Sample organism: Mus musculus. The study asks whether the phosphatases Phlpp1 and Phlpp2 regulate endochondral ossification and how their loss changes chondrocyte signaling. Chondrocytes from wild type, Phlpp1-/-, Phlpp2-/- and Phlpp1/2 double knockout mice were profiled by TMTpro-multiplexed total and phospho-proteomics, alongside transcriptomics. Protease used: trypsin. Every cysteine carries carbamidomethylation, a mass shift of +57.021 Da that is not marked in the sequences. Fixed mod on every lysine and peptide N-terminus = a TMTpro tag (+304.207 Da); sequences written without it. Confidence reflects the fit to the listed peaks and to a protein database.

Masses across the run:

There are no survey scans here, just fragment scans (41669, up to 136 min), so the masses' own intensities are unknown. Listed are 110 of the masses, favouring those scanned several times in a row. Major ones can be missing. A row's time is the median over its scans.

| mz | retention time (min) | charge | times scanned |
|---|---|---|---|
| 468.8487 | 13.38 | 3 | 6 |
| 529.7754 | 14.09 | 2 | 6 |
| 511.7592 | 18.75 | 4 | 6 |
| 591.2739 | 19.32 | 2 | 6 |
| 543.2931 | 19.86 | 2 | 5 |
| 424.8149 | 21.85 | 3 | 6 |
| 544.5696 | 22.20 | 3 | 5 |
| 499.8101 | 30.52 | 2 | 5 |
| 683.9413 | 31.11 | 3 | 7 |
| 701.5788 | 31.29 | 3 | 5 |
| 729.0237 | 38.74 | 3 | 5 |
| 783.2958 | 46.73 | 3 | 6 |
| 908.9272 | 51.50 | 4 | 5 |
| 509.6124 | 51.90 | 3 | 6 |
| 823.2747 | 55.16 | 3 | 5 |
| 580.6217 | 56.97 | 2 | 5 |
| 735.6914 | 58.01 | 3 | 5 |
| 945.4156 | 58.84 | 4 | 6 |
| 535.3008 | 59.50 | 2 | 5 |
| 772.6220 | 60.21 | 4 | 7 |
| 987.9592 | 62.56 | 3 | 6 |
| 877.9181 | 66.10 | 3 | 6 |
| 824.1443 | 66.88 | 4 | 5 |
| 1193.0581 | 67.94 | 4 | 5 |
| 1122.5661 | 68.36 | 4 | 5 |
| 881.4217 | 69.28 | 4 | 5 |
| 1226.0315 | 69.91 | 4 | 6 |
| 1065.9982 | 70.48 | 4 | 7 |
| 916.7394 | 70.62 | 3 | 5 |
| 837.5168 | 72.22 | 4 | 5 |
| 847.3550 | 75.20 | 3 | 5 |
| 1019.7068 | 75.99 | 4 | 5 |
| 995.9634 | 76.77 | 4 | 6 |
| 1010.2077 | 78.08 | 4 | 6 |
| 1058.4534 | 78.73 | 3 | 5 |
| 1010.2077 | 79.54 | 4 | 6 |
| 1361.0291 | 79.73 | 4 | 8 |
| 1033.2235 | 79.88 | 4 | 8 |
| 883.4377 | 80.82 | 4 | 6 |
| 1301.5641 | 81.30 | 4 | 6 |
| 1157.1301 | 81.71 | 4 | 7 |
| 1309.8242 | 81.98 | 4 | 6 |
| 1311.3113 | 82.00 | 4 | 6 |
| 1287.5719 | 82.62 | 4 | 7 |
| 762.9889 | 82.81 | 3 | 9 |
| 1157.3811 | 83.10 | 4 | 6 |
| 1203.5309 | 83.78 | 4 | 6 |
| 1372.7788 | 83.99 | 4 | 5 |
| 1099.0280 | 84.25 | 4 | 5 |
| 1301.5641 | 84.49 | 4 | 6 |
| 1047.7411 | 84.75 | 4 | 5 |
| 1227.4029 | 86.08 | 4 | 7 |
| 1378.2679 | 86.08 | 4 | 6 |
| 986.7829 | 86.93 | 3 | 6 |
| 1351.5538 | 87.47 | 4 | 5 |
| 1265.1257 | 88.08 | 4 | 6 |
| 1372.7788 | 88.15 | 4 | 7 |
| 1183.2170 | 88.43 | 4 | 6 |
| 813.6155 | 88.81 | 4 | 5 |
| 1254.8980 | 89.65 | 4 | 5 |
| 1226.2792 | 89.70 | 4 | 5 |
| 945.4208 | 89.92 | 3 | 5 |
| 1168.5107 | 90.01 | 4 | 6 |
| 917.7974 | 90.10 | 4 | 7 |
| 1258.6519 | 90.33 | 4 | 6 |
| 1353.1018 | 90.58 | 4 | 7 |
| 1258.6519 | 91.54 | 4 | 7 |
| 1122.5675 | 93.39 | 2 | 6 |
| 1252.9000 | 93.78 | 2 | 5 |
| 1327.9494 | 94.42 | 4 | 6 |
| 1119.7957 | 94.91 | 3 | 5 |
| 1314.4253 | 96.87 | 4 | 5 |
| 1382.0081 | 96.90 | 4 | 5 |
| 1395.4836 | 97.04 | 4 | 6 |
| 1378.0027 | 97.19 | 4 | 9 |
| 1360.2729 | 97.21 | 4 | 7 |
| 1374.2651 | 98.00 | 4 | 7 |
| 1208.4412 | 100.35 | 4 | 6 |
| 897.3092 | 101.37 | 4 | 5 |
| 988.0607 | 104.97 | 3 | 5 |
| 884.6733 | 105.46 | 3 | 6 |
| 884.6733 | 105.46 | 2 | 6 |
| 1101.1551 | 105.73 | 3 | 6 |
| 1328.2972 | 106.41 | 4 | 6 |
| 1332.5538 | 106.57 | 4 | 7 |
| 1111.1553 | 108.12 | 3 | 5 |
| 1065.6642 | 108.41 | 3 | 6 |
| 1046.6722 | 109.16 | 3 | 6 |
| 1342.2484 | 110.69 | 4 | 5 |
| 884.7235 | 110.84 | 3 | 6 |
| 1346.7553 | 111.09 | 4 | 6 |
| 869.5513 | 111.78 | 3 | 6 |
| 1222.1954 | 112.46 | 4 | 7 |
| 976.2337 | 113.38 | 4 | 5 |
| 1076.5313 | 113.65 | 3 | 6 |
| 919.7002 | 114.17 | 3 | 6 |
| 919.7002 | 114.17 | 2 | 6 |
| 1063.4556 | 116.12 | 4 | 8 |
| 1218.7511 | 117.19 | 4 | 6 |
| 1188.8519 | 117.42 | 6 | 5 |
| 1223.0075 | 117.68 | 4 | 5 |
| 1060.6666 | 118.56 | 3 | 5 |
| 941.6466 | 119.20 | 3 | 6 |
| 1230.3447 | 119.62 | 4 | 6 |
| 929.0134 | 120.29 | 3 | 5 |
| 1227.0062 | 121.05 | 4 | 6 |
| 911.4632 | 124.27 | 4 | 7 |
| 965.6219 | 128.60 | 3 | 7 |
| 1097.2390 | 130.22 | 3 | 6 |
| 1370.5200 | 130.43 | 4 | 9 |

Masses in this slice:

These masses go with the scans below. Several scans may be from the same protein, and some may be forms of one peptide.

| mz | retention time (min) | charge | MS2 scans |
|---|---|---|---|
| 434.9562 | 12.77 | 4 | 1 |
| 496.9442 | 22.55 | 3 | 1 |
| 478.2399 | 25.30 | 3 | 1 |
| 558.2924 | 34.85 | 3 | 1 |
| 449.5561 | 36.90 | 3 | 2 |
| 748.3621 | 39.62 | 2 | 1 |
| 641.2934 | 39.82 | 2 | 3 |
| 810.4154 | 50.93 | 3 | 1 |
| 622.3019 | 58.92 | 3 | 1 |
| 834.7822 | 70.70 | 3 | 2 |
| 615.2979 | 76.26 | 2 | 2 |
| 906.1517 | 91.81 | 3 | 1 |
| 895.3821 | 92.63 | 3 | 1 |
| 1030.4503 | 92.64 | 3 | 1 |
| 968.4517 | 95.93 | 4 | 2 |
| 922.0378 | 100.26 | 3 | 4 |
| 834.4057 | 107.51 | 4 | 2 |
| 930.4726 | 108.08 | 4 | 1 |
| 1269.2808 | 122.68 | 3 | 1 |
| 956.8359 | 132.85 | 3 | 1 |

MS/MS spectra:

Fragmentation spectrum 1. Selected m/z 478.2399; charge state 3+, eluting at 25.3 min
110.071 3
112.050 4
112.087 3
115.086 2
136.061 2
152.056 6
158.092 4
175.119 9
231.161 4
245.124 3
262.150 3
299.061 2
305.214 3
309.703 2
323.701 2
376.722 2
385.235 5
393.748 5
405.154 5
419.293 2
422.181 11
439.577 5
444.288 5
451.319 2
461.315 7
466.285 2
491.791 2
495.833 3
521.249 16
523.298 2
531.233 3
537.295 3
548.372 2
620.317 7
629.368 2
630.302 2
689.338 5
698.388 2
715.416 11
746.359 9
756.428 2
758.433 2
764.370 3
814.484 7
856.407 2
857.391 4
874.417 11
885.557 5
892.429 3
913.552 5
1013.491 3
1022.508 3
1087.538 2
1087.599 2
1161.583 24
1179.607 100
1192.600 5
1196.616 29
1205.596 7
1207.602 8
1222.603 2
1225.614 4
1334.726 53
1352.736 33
Potential peptides:
  RQGS[Phospho]VVCSR - secure
Protein: FERM domain-containing protein 8 (Frmd8, Q3UFK8)
Peak identities: 175.119 = y1, 262.150 = y2, 422.181 = y3, 521.249 = y4, 620.317 = y5, 461.315 = b1, 231.161 = b1(2+), 323.701 = b3(2+), 158.092 = y1-NH3, 245.124 = y2-NH3, 405.154 = y3-NH3, 689.338 = y6-H3PO4, 746.359 = y7-H3PO4, 874.417 = y8-H3PO4, 629.368 = b3-NH3, 715.416 = b4-H3PO4, 814.484 = b5-H3PO4, 913.552 = b6-H3PO4, 537.295 = b7-H3PO4(2+), 112.087 = imm(R-NH3), 305.214 = tag ion

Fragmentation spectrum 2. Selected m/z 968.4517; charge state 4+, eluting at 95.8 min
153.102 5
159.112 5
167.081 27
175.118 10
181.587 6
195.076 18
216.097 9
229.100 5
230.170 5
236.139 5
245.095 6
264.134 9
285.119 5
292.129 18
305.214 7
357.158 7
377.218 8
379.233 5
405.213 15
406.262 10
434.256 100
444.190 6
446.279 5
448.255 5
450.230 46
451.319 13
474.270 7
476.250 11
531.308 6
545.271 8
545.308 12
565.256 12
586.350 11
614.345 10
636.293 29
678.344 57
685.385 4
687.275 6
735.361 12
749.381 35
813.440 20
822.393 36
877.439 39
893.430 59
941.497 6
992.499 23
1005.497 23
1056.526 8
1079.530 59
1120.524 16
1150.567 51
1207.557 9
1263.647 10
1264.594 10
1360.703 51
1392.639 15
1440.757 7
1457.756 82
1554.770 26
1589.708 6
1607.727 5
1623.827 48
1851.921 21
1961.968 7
Potential peptides:
  EPM[Oxidation]AQQDSGQNTSVQPMPS[Phospho]PPLASVASVADSSTR - secure
Protein: Death domain-associated protein 6 (Daxx, O35613)
Peak identities: 175.118 = y1, 450.230 = y4, 565.256 = y5, 636.293 = y6, 735.361 = y7, 822.393 = y8, 893.430 = y9, 992.499 = y10, 1079.530 = y11, 1150.567 = y12, 1263.647 = y13, 1360.703 = y14, 1457.756 = y15, 434.256 = b1, 531.308 = b2, 678.344 = b3, 749.381 = b4, 877.439 = b5, 1005.497 = b6, 1120.524 = b7, 1207.557 = b8, 1392.639 = b10, 1607.727 = b12, 1623.827 = y17-H3PO4, 1851.921 = y19-H3PO4, 614.345 = b3-CH4SO, 685.385 = b4-CH4SO, 813.440 = b5-CH4SO, 941.497 = b6-CH4SO, 1056.526 = b7-CH4SO, 1589.708 = b12-H2O, 406.262 = a1, 216.097 = NT internal, 229.100 = PM internal, 245.095 = PM[Oxidation] internal, 357.158 = QPM internal, 379.233 = PPLA internal, 444.190 = PM[Oxidation]AQ internal, 687.275 = PM[Oxidation]AQQD internal, 305.214 = tag ion

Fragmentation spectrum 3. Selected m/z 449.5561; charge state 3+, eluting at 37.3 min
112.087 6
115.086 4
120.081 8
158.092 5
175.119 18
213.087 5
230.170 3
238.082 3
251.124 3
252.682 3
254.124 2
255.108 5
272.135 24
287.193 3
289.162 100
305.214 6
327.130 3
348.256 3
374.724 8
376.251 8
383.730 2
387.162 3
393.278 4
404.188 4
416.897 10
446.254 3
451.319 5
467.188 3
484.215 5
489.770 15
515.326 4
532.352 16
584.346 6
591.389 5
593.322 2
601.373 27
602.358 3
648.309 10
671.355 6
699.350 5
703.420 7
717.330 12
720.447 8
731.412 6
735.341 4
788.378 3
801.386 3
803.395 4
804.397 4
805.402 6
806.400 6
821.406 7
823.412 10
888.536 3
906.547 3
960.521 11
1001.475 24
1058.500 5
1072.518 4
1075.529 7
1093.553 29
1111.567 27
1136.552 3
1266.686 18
Potential peptides:
  ARS[Phospho]FPDNR - secure
Protein: Mitogen-activated protein kinase kinase kinase 3 (Map3k3, Q61084)
Peak identities: 175.119 = y1, 289.162 = y2, 404.188 = y3, 251.124 = y4(2+), 648.309 = y5, 376.251 = b1, 532.352 = b2, 699.350 = b3, 1058.500 = b6, 158.092 = y1-NH3, 272.135 = y2-NH3, 387.162 = y3-NH3, 484.215 = y4-NH3, 717.330 = y6-H3PO4, 515.326 = b2-NH3, 601.373 = b3-H3PO4, 374.724 = b4-H3PO4(2+), 960.521 = b6-H3PO4, 348.256 = a1, 671.355 = a3, 416.897 = prec-H3PO4(3+), 213.087 = PD internal, 327.130 = PDN internal, 112.087 = imm(R-NH3), 120.081 = imm(F), 305.214 = tag ion

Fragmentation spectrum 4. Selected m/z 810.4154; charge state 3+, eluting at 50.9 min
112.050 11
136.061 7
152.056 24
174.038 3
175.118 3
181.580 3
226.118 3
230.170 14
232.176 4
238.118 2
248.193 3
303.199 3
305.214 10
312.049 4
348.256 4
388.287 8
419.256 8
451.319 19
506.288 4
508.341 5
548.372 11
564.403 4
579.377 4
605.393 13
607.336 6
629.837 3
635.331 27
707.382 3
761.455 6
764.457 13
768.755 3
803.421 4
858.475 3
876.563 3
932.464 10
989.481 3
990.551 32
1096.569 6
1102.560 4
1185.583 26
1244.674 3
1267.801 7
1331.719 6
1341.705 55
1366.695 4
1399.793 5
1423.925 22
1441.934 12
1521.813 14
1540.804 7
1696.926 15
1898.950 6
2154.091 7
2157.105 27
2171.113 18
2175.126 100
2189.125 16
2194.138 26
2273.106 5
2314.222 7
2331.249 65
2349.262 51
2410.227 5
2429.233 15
Potential peptides:
  NSEPAEGLRT[Phospho]PEGQQK - secure
Protein: Death domain-associated protein 6 (Daxx, O35613)
Peak identities: 451.319 = y1, 579.377 = y2, 764.457 = y4, 990.551 = y6, 419.256 = b1, 506.288 = b2, 635.331 = b3, 803.421 = b5, 932.464 = b6, 989.481 = b7, 1102.560 = b8, 629.837 = b9(2+), 1399.793 = y10-H3PO4, 1696.926 = y13-H3PO4, 1341.705 = b10-H3PO4, 607.336 = a3, 2429.233 = prec, 305.214 = tag ion

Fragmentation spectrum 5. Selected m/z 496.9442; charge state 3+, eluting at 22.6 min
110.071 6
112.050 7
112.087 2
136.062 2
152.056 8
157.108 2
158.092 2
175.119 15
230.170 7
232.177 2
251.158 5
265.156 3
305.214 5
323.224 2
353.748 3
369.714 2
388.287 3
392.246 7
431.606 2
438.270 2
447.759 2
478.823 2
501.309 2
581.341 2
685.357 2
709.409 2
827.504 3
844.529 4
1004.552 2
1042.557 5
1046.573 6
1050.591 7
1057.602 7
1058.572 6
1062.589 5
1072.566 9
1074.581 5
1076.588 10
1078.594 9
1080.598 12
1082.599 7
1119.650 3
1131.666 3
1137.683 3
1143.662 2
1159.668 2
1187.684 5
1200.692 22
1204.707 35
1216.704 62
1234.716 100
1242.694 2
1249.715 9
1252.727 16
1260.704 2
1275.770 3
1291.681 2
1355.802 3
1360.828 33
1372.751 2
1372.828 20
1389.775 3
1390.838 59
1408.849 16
Potential peptides:
  SHS[Phospho]SVKR - outside chance
  SHSS[Phospho]VKR - outside chance
The site of the modification is ambiguous.
Protein: Probable E3 ubiquitin-protein ligase DTX2 (Dtx2, Q8R3P2), if the peptide is right
Peak identities (first sequence): 175.119 = y1, 353.748 = y3(2+), 392.246 = b1, 265.156 = b2(2+), 157.108 = y1-H2O, 158.092 = y1-NH3, 685.357 = b4-H3PO4, 501.309 = a2, 110.071 = imm(H), 112.087 = imm(R-NH3), 305.214 = tag ion

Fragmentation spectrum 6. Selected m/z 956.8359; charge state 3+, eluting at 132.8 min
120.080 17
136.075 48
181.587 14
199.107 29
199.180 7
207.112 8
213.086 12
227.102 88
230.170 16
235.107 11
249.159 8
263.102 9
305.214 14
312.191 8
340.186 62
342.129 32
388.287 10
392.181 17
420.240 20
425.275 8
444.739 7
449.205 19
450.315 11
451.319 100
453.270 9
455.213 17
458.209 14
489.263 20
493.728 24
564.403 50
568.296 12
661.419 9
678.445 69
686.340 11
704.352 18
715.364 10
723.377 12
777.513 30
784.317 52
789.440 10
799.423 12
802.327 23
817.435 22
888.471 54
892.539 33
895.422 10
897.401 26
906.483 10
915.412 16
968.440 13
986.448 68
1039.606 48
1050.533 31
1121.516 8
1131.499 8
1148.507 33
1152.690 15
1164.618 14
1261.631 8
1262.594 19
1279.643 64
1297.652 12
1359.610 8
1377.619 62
Potential peptides:
  DS[Phospho]GGTLAYLDPELLFDVNLK - secure
Protein: Receptor-interacting serine/threonine-protein kinase 3 (Ripk3, Q9QZL0)
Peak identities: 451.319 = y1, 564.403 = y2, 678.445 = y3, 777.513 = y4, 892.539 = y5, 1039.606 = y6, 1152.690 = y7, 420.240 = b1, 802.327 = b5, 915.412 = b6, 986.448 = b7, 1262.594 = b9, 1377.619 = b10, 661.419 = y3-NH3, 489.263 = b2-H3PO4, 704.352 = b5-H3PO4, 784.317 = b5-H2O, 817.435 = b6-H3PO4, 897.401 = b6-H2O, 888.471 = b7-H3PO4, 968.440 = b7-H2O, 1131.499 = b8-H2O, 1164.618 = b9-H3PO4, 1279.643 = b10-H3PO4, 1359.610 = b10-H2O, 199.107 = PE-CO internal, 207.112 = AY-CO internal, 213.086 = DP internal, 227.102 = PE internal, 235.107 = AY internal, 263.102 = FD internal, 340.186 = PEL internal, 342.129 = DPE internal, 392.181 = YLD internal, 453.270 = PELL internal, 455.213 = LDPE internal, 715.364 = PELLFD internal, 120.080 = imm(F), 136.075 = imm(Y), 305.214 = tag ion

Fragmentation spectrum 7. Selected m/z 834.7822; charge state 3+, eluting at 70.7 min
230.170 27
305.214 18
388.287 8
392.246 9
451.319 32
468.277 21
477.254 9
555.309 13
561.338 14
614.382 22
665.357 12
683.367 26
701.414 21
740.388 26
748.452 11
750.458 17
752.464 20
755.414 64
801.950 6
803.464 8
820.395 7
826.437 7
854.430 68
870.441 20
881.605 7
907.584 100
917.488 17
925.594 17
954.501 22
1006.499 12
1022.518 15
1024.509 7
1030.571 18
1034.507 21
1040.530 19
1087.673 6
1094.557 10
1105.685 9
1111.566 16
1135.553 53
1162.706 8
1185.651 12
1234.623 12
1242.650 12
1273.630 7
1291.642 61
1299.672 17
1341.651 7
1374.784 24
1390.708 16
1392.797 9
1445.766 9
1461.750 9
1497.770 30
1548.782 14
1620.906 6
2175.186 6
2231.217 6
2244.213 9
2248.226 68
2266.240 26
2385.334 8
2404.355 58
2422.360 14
Potential peptides:
  SKT[Phospho]PTGPDLDTSYK - favoured
  SKTPT[Phospho]GPDLDTSYK - outside chance
The site of the modification is ambiguous.
Protein: Nesprin-1 (Syne1, A0A1L1STC6)
Peak identities (first sequence): 451.319 = y1, 614.382 = y2, 701.414 = y3, 917.488 = y5, 1030.571 = y6, 1242.650 = y8, 1299.672 = y9, 1497.770 = y11, 392.246 = b1, 740.388 = y11-H2O(2+), 907.584 = b3-H3PO4, 1105.685 = b5-H3PO4, 1185.651 = b5-H2O, 1162.706 = b6-H3PO4, 1374.784 = b8-H3PO4, 801.950 = b10-H3PO4(2+), 305.214 = tag ion

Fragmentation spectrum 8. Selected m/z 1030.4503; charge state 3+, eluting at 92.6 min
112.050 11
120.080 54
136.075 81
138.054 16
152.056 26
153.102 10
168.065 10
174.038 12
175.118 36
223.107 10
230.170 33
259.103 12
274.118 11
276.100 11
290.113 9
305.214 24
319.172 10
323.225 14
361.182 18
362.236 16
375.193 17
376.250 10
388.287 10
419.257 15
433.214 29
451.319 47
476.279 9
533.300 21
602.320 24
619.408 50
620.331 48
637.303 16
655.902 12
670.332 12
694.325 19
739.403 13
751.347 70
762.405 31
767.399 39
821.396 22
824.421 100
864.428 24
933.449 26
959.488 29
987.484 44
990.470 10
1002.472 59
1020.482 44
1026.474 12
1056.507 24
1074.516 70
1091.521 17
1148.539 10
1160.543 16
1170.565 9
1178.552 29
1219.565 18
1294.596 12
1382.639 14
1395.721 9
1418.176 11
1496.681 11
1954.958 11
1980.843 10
Potential peptides:
  GGGGSFGYSYGGGSGGGFSASS[Phospho]LGGGFGGGSR - probable
Protein: Keratin, type I cytoskeletal 9 (KRT9, P35527, Homo sapiens) (or a close relative), a common contaminant
Peak identities: 175.118 = y1, 319.172 = y3, 433.214 = y5, 637.303 = y7, 694.325 = y8, 751.347 = y9, 864.428 = y10, 362.236 = b1, 419.257 = b2, 476.279 = b3, 533.300 = b4, 620.331 = b5, 767.399 = b6, 824.421 = b7, 987.484 = b8, 1074.516 = b9, 1294.596 = b11, 933.449 = y11-H3PO4, 1020.482 = y12-H3PO4, 1091.521 = y13-H3PO4, 1178.552 = y14-H3PO4, 1382.639 = y16-H3PO4, 1496.681 = y18-H3PO4, 602.320 = b5-H2O, 1056.507 = b9-H2O, 1219.565 = b10-H2O, 739.403 = a6, 959.488 = a8, 259.103 = GGGS internal, 120.080 = imm(F), 136.075 = imm(Y), 305.214 = tag ion

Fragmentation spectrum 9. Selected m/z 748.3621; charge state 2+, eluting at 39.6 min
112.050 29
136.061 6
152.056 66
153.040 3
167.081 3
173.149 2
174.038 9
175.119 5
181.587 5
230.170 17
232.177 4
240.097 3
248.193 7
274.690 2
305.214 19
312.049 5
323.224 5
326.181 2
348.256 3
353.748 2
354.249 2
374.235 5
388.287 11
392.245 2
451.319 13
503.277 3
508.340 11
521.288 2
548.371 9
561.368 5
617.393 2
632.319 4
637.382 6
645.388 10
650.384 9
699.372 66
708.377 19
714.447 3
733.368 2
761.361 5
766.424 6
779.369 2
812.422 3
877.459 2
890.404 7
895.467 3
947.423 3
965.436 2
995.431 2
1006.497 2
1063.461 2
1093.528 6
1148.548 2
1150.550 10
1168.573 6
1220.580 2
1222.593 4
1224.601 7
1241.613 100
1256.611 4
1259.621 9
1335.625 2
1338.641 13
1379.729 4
Potential peptides:
  S[Phospho]EEEGEK - favoured
  S[Phospho]EEEEGK - outside chance
These differ by one swap of neighbours.
Protein: Serine/threonine/tyrosine-interacting-like protein 2 (Styxl2, Q148W8), if the peptide is right
Peak identities (first sequence): 451.319 = y1, 637.382 = y3, 766.424 = y4, 895.467 = y5, 877.459 = y5-H2O, 1006.497 = y6-H2O, 503.277 = b2-H3PO4, 632.319 = b3-H3PO4, 761.361 = b4-H3PO4, 947.423 = b6-H3PO4, 699.372 = prec-H3PO4(2+), 305.214 = tag ion

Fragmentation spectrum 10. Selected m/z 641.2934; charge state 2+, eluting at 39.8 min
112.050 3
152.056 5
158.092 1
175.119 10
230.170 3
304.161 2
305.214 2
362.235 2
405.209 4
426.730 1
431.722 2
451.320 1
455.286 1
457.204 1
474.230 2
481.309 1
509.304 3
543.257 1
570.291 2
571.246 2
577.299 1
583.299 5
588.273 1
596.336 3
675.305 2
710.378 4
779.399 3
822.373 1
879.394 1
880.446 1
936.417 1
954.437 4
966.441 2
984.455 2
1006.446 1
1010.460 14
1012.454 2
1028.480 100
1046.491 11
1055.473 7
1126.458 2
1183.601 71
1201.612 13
Potential peptides:
  GFSNS[Phospho]TER - probable
Protein: Inactive tyrosine-protein kinase PEAK1 (Peak1, Q69Z38)
Peak identities: 175.119 = y1, 304.161 = y2, 405.209 = y3, 362.235 = b1, 509.304 = b2, 596.336 = b3, 710.378 = b4, 158.092 = y1-NH3, 474.230 = y4-H3PO4, 588.273 = y5-H3PO4, 675.305 = y6-H3PO4, 822.373 = y7-H3PO4, 779.399 = b5-H3PO4, 880.446 = b6-H3PO4, 481.309 = a2, 305.214 = tag ion

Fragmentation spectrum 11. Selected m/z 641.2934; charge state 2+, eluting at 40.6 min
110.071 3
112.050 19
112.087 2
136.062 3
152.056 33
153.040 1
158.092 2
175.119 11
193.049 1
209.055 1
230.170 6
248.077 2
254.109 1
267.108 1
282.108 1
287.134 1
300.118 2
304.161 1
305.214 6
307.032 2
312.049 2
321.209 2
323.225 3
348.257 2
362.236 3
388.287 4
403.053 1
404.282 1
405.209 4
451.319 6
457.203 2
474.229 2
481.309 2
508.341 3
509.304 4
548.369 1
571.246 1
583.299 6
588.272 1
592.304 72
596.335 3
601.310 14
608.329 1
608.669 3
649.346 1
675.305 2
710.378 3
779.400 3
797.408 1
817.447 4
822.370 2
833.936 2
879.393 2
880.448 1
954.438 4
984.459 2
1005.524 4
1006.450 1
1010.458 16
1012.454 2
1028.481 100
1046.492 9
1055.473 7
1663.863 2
Same precursor as scan 10. Recurring here: scan 10's b1, b2, b3, b4, y1, y2 and y3.
Potential peptides:
  GFSNS[Phospho]TER - probable
  GFSNST[Phospho]ER - outside chance
The site of the modification is ambiguous.
Protein: Inactive tyrosine-protein kinase PEAK1 (Peak1, Q69Z38)
Peak identities (first sequence): 175.119 = y1, 304.161 = y2, 405.209 = y3, 362.236 = b1, 509.304 = b2, 596.335 = b3, 710.378 = b4, 158.092 = y1-NH3, 287.134 = y2-NH3, 474.229 = y4-H3PO4, 588.272 = y5-H3PO4, 675.305 = y6-H3PO4, 822.370 = y7-H3PO4, 779.400 = b5-H3PO4, 880.448 = b6-H3PO4, 481.309 = a2, 592.304 = prec-H3PO4(2+), 112.087 = imm(R-NH3), 305.214 = tag ion

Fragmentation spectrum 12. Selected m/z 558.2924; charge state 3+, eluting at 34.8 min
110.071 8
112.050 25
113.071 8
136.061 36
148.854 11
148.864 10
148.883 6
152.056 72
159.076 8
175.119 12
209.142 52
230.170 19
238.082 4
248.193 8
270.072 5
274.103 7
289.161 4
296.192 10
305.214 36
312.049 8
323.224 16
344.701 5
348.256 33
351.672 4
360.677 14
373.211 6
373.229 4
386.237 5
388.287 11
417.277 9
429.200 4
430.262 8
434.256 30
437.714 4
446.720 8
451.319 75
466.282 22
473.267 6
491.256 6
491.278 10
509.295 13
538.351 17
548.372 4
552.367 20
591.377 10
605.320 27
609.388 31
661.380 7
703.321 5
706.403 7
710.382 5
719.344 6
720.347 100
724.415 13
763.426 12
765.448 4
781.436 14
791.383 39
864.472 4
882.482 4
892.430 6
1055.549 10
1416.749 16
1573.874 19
Potential peptides:
  EGNDATGDGTK - secure
Protein: Asparagine--tRNA ligase, cytoplasmic (Nars1, Q8BP47)
Peak identities: 451.319 = y1, 552.367 = y2, 609.388 = y3, 724.415 = y4, 781.436 = y5, 882.482 = y6, 434.256 = b1, 491.278 = b2, 605.320 = b3, 720.347 = b4, 791.383 = b5, 892.430 = b6, 591.377 = y3-H2O, 296.192 = y3-H2O(2+), 706.403 = y4-H2O, 763.426 = y5-H2O, 864.472 = y6-H2O, 473.267 = b2-H2O, 703.321 = b4-NH3, 159.076 = TG internal, 274.103 = TGD internal, 305.214 = tag ion

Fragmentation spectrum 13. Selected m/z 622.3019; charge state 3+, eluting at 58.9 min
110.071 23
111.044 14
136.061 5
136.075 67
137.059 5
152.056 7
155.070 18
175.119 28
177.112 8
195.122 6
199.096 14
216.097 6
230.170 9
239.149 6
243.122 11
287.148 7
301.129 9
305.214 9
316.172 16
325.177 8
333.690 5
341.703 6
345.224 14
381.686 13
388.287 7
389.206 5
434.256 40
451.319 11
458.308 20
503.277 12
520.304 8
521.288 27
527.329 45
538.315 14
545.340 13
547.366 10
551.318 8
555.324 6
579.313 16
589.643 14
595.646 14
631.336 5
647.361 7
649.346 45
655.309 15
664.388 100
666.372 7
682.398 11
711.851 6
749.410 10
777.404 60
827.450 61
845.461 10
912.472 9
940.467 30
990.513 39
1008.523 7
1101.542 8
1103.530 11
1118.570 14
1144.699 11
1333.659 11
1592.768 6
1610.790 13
Potential peptides:
  ESQQYYHS[Phospho]LAVR - secure
Protein: Inactive tyrosine-protein kinase PEAK1 (Peak1, Q69Z38)
Peak identities: 175.119 = y1, 345.224 = y3, 458.308 = y4, 381.686 = y6(2+), 434.256 = b1, 521.288 = b2, 649.346 = b3, 777.404 = b4, 940.467 = b5, 1103.530 = b6, 527.329 = y5-H3PO4, 664.388 = y6-H3PO4, 827.450 = y7-H3PO4, 990.513 = y8-H3PO4, 1118.570 = y9-H3PO4, 1333.659 = y11-H3PO4, 503.277 = b2-H2O, 631.336 = b3-H2O, 655.309 = b8-H3PO4(2+), 711.851 = b9-H3PO4(2+), 749.410 = a4, 912.472 = a5, 589.643 = prec-H3PO4(3+), 216.097 = SQ internal, 301.129 = YH internal, 110.071 = imm(H), 136.075 = imm(Y), 305.214 = tag ion

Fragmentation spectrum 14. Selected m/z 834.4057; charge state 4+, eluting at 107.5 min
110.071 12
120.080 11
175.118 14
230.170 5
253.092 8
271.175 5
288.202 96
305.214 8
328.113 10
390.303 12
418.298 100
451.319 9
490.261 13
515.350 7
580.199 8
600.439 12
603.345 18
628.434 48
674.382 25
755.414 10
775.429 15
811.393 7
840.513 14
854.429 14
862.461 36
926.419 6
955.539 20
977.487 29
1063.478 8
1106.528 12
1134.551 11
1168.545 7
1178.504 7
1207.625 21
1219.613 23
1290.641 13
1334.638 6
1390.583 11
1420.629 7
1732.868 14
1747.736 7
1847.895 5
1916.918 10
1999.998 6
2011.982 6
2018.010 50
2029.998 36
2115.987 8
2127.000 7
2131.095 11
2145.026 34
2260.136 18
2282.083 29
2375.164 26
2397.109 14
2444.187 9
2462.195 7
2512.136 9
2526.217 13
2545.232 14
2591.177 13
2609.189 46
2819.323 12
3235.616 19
Potential peptides:
  LPLPDDHDLS[Phospho]DRELDLEDSTALSDLR - secure
Protein: Nesprin-1 (Syne1, A0A1L1STC6)
Peak identities: 175.118 = y1, 288.202 = y2, 490.261 = y4, 603.345 = y5, 674.382 = y6, 775.429 = y7, 862.461 = y8, 977.487 = y9, 1106.528 = y10, 1219.613 = y11, 1334.638 = y12, 1732.868 = y15, 1847.895 = y16, 418.298 = b1, 515.350 = b2, 628.434 = b3, 840.513 = b5, 955.539 = b6, 1207.625 = b8, 2115.987 = b15, 271.175 = y2-NH3, 1916.918 = y17-H3PO4, 2029.998 = y18-H3PO4, 2145.026 = y19-H3PO4, 2282.083 = y20-H3PO4, 2397.109 = y21-H3PO4, 2512.136 = y22-H3PO4, 2609.189 = y23-H3PO4, 2819.323 = y25-H3PO4, 2018.010 = b15-H3PO4, 2131.095 = b16-H3PO4, 2260.136 = b17-H3PO4, 2375.164 = b18-H3PO4, 2462.195 = b19-H3PO4, 390.303 = a1, 600.439 = a3, 253.092 = DH internal, 328.113 = PDD internal, 580.199 = PDDHD internal, 110.071 = imm(H), 305.214 = tag ion

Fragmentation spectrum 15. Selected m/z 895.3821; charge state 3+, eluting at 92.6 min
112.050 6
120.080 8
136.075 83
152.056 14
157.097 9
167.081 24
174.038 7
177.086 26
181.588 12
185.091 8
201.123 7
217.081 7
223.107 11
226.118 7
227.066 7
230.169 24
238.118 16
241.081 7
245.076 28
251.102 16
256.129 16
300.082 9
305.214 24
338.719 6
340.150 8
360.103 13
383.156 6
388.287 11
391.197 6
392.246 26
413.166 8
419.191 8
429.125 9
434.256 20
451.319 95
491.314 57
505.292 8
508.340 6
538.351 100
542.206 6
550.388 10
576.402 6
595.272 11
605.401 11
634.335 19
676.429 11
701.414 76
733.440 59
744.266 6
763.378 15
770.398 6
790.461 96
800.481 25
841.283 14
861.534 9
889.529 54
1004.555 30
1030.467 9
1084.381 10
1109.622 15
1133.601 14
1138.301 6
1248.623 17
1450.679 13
Potential peptides:
  SVIEGVDEDSDLS[Phospho]DDEPSAYSA - probable
  SVIEGVDEDSDLSDDEPS[Phospho]AYSA - outside chance
The site of the modification is ambiguous.
Protein: Lysosomal cobalamin transport escort protein LMBD1 (Lmbrd1, Q8K0B2)
Peak identities (first sequence): 177.086 = y2, 340.150 = y3, 595.272 = y6, 392.246 = b1, 491.314 = b2, 733.440 = b4, 790.461 = b5, 889.529 = b6, 1004.555 = b7, 1133.601 = b8, 1248.623 = b9, 1450.679 = b11, 576.402 = a3, 861.534 = a6, 238.118 = PSA-H2O internal, 256.129 = PSA internal, 360.103 = DED internal, 419.191 = PSAY internal, 136.075 = imm(Y), 305.214 = tag ion

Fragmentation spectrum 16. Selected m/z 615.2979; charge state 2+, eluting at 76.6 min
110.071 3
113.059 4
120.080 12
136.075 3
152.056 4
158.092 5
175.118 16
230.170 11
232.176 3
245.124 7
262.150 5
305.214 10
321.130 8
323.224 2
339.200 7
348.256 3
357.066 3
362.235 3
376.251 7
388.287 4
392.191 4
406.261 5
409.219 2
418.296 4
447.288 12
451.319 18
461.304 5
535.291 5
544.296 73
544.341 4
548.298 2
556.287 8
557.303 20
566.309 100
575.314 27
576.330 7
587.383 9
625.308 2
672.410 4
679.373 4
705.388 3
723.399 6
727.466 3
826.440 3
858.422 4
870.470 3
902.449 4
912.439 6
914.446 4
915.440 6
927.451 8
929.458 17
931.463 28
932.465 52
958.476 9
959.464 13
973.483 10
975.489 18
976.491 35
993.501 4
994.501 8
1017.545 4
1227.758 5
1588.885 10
Potential peptides:
  TTS[Phospho]FFSR - favoured
  TT[Phospho]SFFSR - outside chance
The site of the modification is ambiguous.
Protein: FERM domain-containing protein 8 (Frmd8, Q3UFK8)
Peak identities (first sequence): 175.118 = y1, 262.150 = y2, 409.219 = y3, 556.287 = y4, 406.261 = b1, 158.092 = y1-NH3, 245.124 = y2-NH3, 392.191 = y3-NH3, 625.308 = y5-H3PO4, 576.330 = b3-H3PO4, 723.399 = b4-H3PO4, 870.470 = b5-H3PO4, 566.309 = prec-H3PO4(2+), 120.080 = imm(F), 305.214 = tag ion

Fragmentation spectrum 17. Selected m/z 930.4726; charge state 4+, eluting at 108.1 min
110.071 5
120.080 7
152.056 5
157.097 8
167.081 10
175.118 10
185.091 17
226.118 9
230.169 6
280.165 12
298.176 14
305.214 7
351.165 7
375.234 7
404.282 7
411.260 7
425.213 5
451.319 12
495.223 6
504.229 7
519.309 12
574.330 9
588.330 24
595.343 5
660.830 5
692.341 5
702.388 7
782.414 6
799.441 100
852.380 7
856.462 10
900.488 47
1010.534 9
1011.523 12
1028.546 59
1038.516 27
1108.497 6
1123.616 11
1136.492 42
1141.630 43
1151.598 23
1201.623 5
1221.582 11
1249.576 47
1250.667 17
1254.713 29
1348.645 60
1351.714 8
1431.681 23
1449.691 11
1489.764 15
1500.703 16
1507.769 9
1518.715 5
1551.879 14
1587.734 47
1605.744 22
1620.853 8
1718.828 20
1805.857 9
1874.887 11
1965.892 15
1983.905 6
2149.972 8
Potential peptides:
  VDS[Phospho]PSHELVTSSLCSPSPSLLLQTPQAQSLR - secure
Protein: Death domain-associated protein 6 (Daxx, O35613)
Peak identities: 175.118 = y1, 375.234 = y3, 574.330 = y5, 702.388 = y6, 799.441 = y7, 900.488 = y8, 1028.546 = y9, 1141.630 = y10, 1254.713 = y11, 1551.879 = y14, 404.282 = b1, 519.309 = b2, 504.229 = b6(2+), 1136.492 = b7, 1249.576 = b8, 1348.645 = b9, 1449.691 = b10, 1983.905 = b15, 782.414 = y7-NH3, 1010.534 = y9-H2O, 1011.523 = y9-NH3, 1123.616 = y10-H2O, 588.330 = b3-H3PO4, 852.380 = b5-H2O, 495.223 = b6-H2O(2+), 1038.516 = b7-H3PO4, 1151.598 = b8-H3PO4, 1250.667 = b9-H3PO4, 1351.714 = b10-H3PO4, 1431.681 = b10-H2O, 1518.715 = b11-H2O, 1605.744 = b12-H2O, 1718.828 = b13-H2O, 1965.892 = b15-H2O, 2149.972 = b17-H2O, 1108.497 = a7, 1221.582 = a8, 157.097 = PS-CO internal, 167.081 = PS-H2O internal, 185.091 = PS internal, 226.118 = PQ internal, 280.165 = PSL-H2O internal, 298.176 = PSL internal, 411.260 = PSLL internal, 425.213 = PQAQ internal, 595.343 = PSPSLL internal, 110.071 = imm(H), 305.214 = tag ion

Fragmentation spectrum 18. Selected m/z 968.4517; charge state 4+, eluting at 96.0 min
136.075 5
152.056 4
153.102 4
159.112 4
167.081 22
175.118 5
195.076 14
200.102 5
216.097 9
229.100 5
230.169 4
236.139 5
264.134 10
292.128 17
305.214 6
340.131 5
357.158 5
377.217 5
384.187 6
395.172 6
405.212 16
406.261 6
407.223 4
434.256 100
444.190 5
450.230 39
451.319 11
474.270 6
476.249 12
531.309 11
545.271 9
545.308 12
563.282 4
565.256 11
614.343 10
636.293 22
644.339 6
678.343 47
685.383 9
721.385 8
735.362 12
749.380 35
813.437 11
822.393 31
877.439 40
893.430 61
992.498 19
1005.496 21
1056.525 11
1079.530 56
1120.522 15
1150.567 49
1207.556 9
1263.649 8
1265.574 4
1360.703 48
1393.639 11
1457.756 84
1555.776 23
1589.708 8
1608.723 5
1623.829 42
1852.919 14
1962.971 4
Same precursor as scan 2 and at about the same time. Shared peaks include that scan's y8, y9, y10, y11, y12, y13, y14 and y15.
Potential peptides:
  EPM[Oxidation]AQQDSGQNTSVQPMPS[Phospho]PPLASVASVADSSTR - probable
Protein: Death domain-associated protein 6 (Daxx, O35613)
Peak identities: 175.118 = y1, 450.230 = y4, 565.256 = y5, 636.293 = y6, 735.362 = y7, 822.393 = y8, 893.430 = y9, 992.498 = y10, 1079.530 = y11, 1150.567 = y12, 1263.649 = y13, 1360.703 = y14, 1457.756 = y15, 434.256 = b1, 531.309 = b2, 678.343 = b3, 749.380 = b4, 877.439 = b5, 1005.496 = b6, 1120.522 = b7, 1207.556 = b8, 1623.829 = y17-H3PO4, 614.343 = b3-CH4SO, 685.383 = b4-CH4SO, 813.437 = b5-CH4SO, 1056.525 = b7-CH4SO, 1589.708 = b12-H2O, 406.261 = a1, 721.385 = a4, 200.102 = AQ internal, 216.097 = NT internal, 229.100 = PM internal, 357.158 = QPM internal, 444.190 = PM[Oxidation]AQ internal, 305.214 = tag ion

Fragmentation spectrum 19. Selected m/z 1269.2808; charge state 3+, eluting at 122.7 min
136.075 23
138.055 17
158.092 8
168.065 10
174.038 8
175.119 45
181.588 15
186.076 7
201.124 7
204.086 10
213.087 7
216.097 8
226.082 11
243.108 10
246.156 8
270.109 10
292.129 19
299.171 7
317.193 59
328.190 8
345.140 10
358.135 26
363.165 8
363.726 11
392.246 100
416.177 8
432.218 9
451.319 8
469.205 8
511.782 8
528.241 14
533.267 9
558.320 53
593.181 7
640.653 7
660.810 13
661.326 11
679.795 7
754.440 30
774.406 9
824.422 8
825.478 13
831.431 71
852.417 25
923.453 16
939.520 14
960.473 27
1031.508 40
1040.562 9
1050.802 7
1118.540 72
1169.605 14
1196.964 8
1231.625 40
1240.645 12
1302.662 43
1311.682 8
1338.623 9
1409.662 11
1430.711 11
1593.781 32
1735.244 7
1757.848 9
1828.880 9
Potential peptides:
  SPS[Phospho]PVANTEAAVNQDIAYYQALSAEGLQTDAAR - secure
Protein: Nesprin-1 (Syne1, A0A1L1STC6)
Peak identities: 175.119 = y1, 246.156 = y2, 317.193 = y3, 432.218 = y4, 533.267 = y5, 661.326 = y6, 774.406 = y7, 831.431 = y8, 960.473 = y9, 1031.508 = y10, 1118.540 = y11, 1231.625 = y12, 1302.662 = y13, 1430.711 = y14, 1593.781 = y15, 392.246 = b1, 852.417 = b5, 923.453 = b6, 1338.623 = b10, 1409.662 = b11, 158.092 = y1-NH3, 558.320 = b3-H3PO4, 754.440 = b5-H3PO4, 825.478 = b6-H3PO4, 939.520 = b7-H3PO4, 1040.562 = b8-H3PO4, 1169.605 = b9-H3PO4, 1240.645 = b10-H3PO4, 1311.682 = b11-H3PO4, 824.422 = a5, 201.124 = LS internal, 216.097 = NT internal, 243.108 = NQ internal, 292.129 = YQ internal, 299.171 = GLQ internal, 345.140 = NTE internal, 358.135 = NQD internal, 363.165 = YQA internal, 416.177 = ANTE internal, 136.075 = imm(Y)

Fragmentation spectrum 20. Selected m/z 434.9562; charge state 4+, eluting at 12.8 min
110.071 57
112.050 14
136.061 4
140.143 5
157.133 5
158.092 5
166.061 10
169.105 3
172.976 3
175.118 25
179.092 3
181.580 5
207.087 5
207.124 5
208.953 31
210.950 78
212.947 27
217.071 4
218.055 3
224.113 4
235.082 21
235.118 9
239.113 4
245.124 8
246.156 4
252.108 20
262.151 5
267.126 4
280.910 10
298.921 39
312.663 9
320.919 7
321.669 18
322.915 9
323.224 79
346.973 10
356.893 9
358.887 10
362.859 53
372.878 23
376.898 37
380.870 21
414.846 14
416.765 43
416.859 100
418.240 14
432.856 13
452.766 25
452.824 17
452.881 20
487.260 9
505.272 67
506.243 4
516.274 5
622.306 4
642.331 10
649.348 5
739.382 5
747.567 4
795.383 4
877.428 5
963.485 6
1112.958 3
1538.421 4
Potential peptides:
  NHTSSS[Phospho]PHSGVSR - uncertain
  NHTSS[Phospho]SPHSGVSR - outside chance
  NHT[Phospho]SSSPHSGVSR - outside chance
  NHTS[Phospho]SSPHSGVSR - outside chance
The site of the modification is ambiguous.
Protein: Mitogen-activated protein kinase kinase kinase 3 (Map3k3, Q61084)
Peak identities (first sequence): 175.118 = y1, 262.151 = y2, 418.240 = y4, 505.272 = y5, 642.331 = y6, 321.669 = y6(2+), 739.382 = y7, 158.092 = y1-NH3, 245.124 = y2-NH3, 487.260 = y5-H2O, 312.663 = y6-H2O(2+), 110.071 = imm(H)

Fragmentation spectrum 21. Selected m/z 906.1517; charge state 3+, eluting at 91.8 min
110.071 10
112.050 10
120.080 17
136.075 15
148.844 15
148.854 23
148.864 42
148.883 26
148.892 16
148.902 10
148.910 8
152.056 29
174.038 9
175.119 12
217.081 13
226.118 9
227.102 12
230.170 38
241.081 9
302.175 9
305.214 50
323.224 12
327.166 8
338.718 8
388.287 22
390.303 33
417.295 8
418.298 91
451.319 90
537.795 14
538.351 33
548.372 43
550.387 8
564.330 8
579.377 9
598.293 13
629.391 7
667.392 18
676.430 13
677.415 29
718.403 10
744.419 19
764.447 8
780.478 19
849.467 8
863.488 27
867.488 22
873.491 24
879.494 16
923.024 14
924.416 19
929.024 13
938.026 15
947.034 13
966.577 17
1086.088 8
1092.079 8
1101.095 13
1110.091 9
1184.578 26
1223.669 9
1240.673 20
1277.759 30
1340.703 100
Potential peptides:
  LPNN[Deamidated]S[Phospho]SRPSTPTISVLESK - probable
Protein: Histone-lysine N-methyltransferase EZH2 (Ezh2, Q61188)
Peak identities: 451.319 = y1, 538.351 = y2, 667.392 = y3, 780.478 = y4, 966.577 = y6, 1277.759 = y9, 418.298 = b1, 629.391 = b3, 744.419 = b4, 938.026 = y15-H3PO4(2+), 1101.095 = y18-H3PO4(2+), 390.303 = a1, 873.491 = prec-H3PO4(3+), 305.214 = tag ion

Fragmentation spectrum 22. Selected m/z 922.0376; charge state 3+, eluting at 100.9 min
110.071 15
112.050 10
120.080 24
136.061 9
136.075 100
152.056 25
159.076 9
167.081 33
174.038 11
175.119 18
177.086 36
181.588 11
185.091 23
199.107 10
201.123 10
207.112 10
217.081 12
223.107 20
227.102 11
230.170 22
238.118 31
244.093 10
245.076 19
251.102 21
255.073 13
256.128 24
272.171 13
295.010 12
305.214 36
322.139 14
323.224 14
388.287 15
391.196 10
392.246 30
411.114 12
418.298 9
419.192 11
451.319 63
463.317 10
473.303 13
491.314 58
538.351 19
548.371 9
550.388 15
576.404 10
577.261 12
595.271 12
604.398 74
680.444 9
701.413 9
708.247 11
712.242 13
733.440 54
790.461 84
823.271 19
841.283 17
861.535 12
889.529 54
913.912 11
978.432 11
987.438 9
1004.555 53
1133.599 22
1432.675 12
Relative to scan 15, this peptide measures about 79.97 Da heavier. Recurring here: that scan's b2, b4, b5, b6, b7, b8, y2 and y6.
Potential peptides:
  SVIEGVDEDS[Phospho]DLS[Phospho]DDEPSAYSA - probable
  SVIEGVDEDS[Phospho]DLSDDEPS[Phospho]AYSA - outside chance
The site of the modification is ambiguous.
Protein: Lysosomal cobalamin transport escort protein LMBD1 (Lmbrd1, Q8K0B2)
Peak identities (first sequence): 177.086 = y2, 595.271 = y6, 392.246 = b1, 491.314 = b2, 604.398 = b3, 733.440 = b4, 790.461 = b5, 889.529 = b6, 1004.555 = b7, 1133.599 = b8, 159.076 = y2-H2O, 322.139 = y3-H2O, 577.261 = y6-H2O, 473.303 = b2-H2O, 1432.675 = b11-H3PO4, 463.317 = a2, 576.404 = a3, 861.535 = a6, 167.081 = PS-H2O internal, 185.091 = PS internal, 199.107 = EP-CO internal, 217.081 = DE-CO internal, 223.107 = YS-CO internal, 227.102 = EP internal, 238.118 = PSA-H2O internal, 245.076 = DE internal, 251.102 = YS internal, 256.128 = PSA internal, 419.192 = PSAY internal, 136.075 = imm(Y), 305.214 = tag ion

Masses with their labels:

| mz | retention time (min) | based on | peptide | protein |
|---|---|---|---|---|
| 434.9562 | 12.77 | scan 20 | NHTSSS[Phospho]PHSGVSR (site uncertain) | Map3k3 |
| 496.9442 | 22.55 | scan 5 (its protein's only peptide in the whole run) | SHS[Phospho]SVKR (only a guess) | Dtx2, if the peptide is right (rests on one peptide) |
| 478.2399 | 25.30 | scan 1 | RQGS[Phospho]VVCSR | Frmd8 |
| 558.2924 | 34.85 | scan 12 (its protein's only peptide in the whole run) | EGNDATGDGTK | Nars1 (rests on one peptide) |
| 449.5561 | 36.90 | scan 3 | ARS[Phospho]FPDNR | Map3k3 |
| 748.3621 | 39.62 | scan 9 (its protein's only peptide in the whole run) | S[Phospho]EEEGEK (uncertain) | Styxl2, if the peptide is right (rests on one peptide) |
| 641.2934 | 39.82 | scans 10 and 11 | GFSNS[Phospho]TER | Peak1 |
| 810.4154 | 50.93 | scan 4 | NSEPAEGLRT[Phospho]PEGQQK | Daxx |
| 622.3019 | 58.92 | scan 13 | ESQQYYHS[Phospho]LAVR | Peak1 |
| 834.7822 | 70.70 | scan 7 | SKT[Phospho]PTGPDLDTSYK (site uncertain) | Syne1 |
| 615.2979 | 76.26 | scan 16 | TTS[Phospho]FFSR (site uncertain) | Frmd8 |
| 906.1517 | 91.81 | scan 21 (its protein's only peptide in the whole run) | LPNN[Deamidated]S[Phospho]SRPSTPTISVLESK | Ezh2 (rests on one peptide) |
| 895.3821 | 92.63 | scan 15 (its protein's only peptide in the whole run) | SVIEGVDEDSDLS[Phospho]DDEPSAYSA (site uncertain) | Lmbrd1 (rests on one peptide) |
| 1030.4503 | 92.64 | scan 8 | GGGGSFGYSYGGGSGGGFSASS[Phospho]LGGGFGGGSR | KRT9 of Homo sapiens (or a close relative), a contaminant |
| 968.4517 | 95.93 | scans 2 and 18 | EPM[Oxidation]AQQDSGQNTSVQPMPS[Phospho]PPLASVASVADSSTR | Daxx |
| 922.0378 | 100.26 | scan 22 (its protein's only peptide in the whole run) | SVIEGVDEDS[Phospho]DLS[Phospho]DDEPSAYSA (site uncertain) | Lmbrd1 (rests on one peptide) |
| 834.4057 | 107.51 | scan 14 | LPLPDDHDLS[Phospho]DRELDLEDSTALSDLR | Syne1 |
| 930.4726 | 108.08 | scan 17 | VDS[Phospho]PSHELVTSSLCSPSPSLLLQTPQAQSLR | Daxx |
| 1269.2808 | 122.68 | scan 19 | SPS[Phospho]PVANTEAAVNQDIAYYQALSAEGLQTDAAR | Syne1 |
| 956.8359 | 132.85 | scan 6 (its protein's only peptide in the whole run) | DS[Phospho]GGTLAYLDPELLFDVNLK | Ripk3 (rests on one peptide) |

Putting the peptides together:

- Scans 1 and 16: 2 peptides of FERM domain-containing protein 8 (Frmd8, Q3UFK8). These scans cover residues 406-414 and 438-444 of its 466 residues.
- Scans 2, 4, 17 and 18: 3 peptides of Death domain-associated protein 6 (Daxx, O35613). These scans cover residues 514-529 and 651-715 of its 739 residues.
- Scans 3 and 20: 2 peptides of Mitogen-activated protein kinase kinase kinase 3 (Map3k3, Q61084). These scans cover residues 126-138 and 248-255 of its 626 residues.
- Scans 7, 14 and 19: 3 peptides of Nesprin-1 (Syne1, A0A1L1STC6). These scans cover residues 5869-5901, 8195-8220 and 8361-8374 of its 8799 residues.
- Scans 10, 11 and 13: 2 peptides of Inactive tyrosine-protein kinase PEAK1 (Peak1, Q69Z38). These scans cover residues 687-694 and 1356-1367 of its 1735 residues.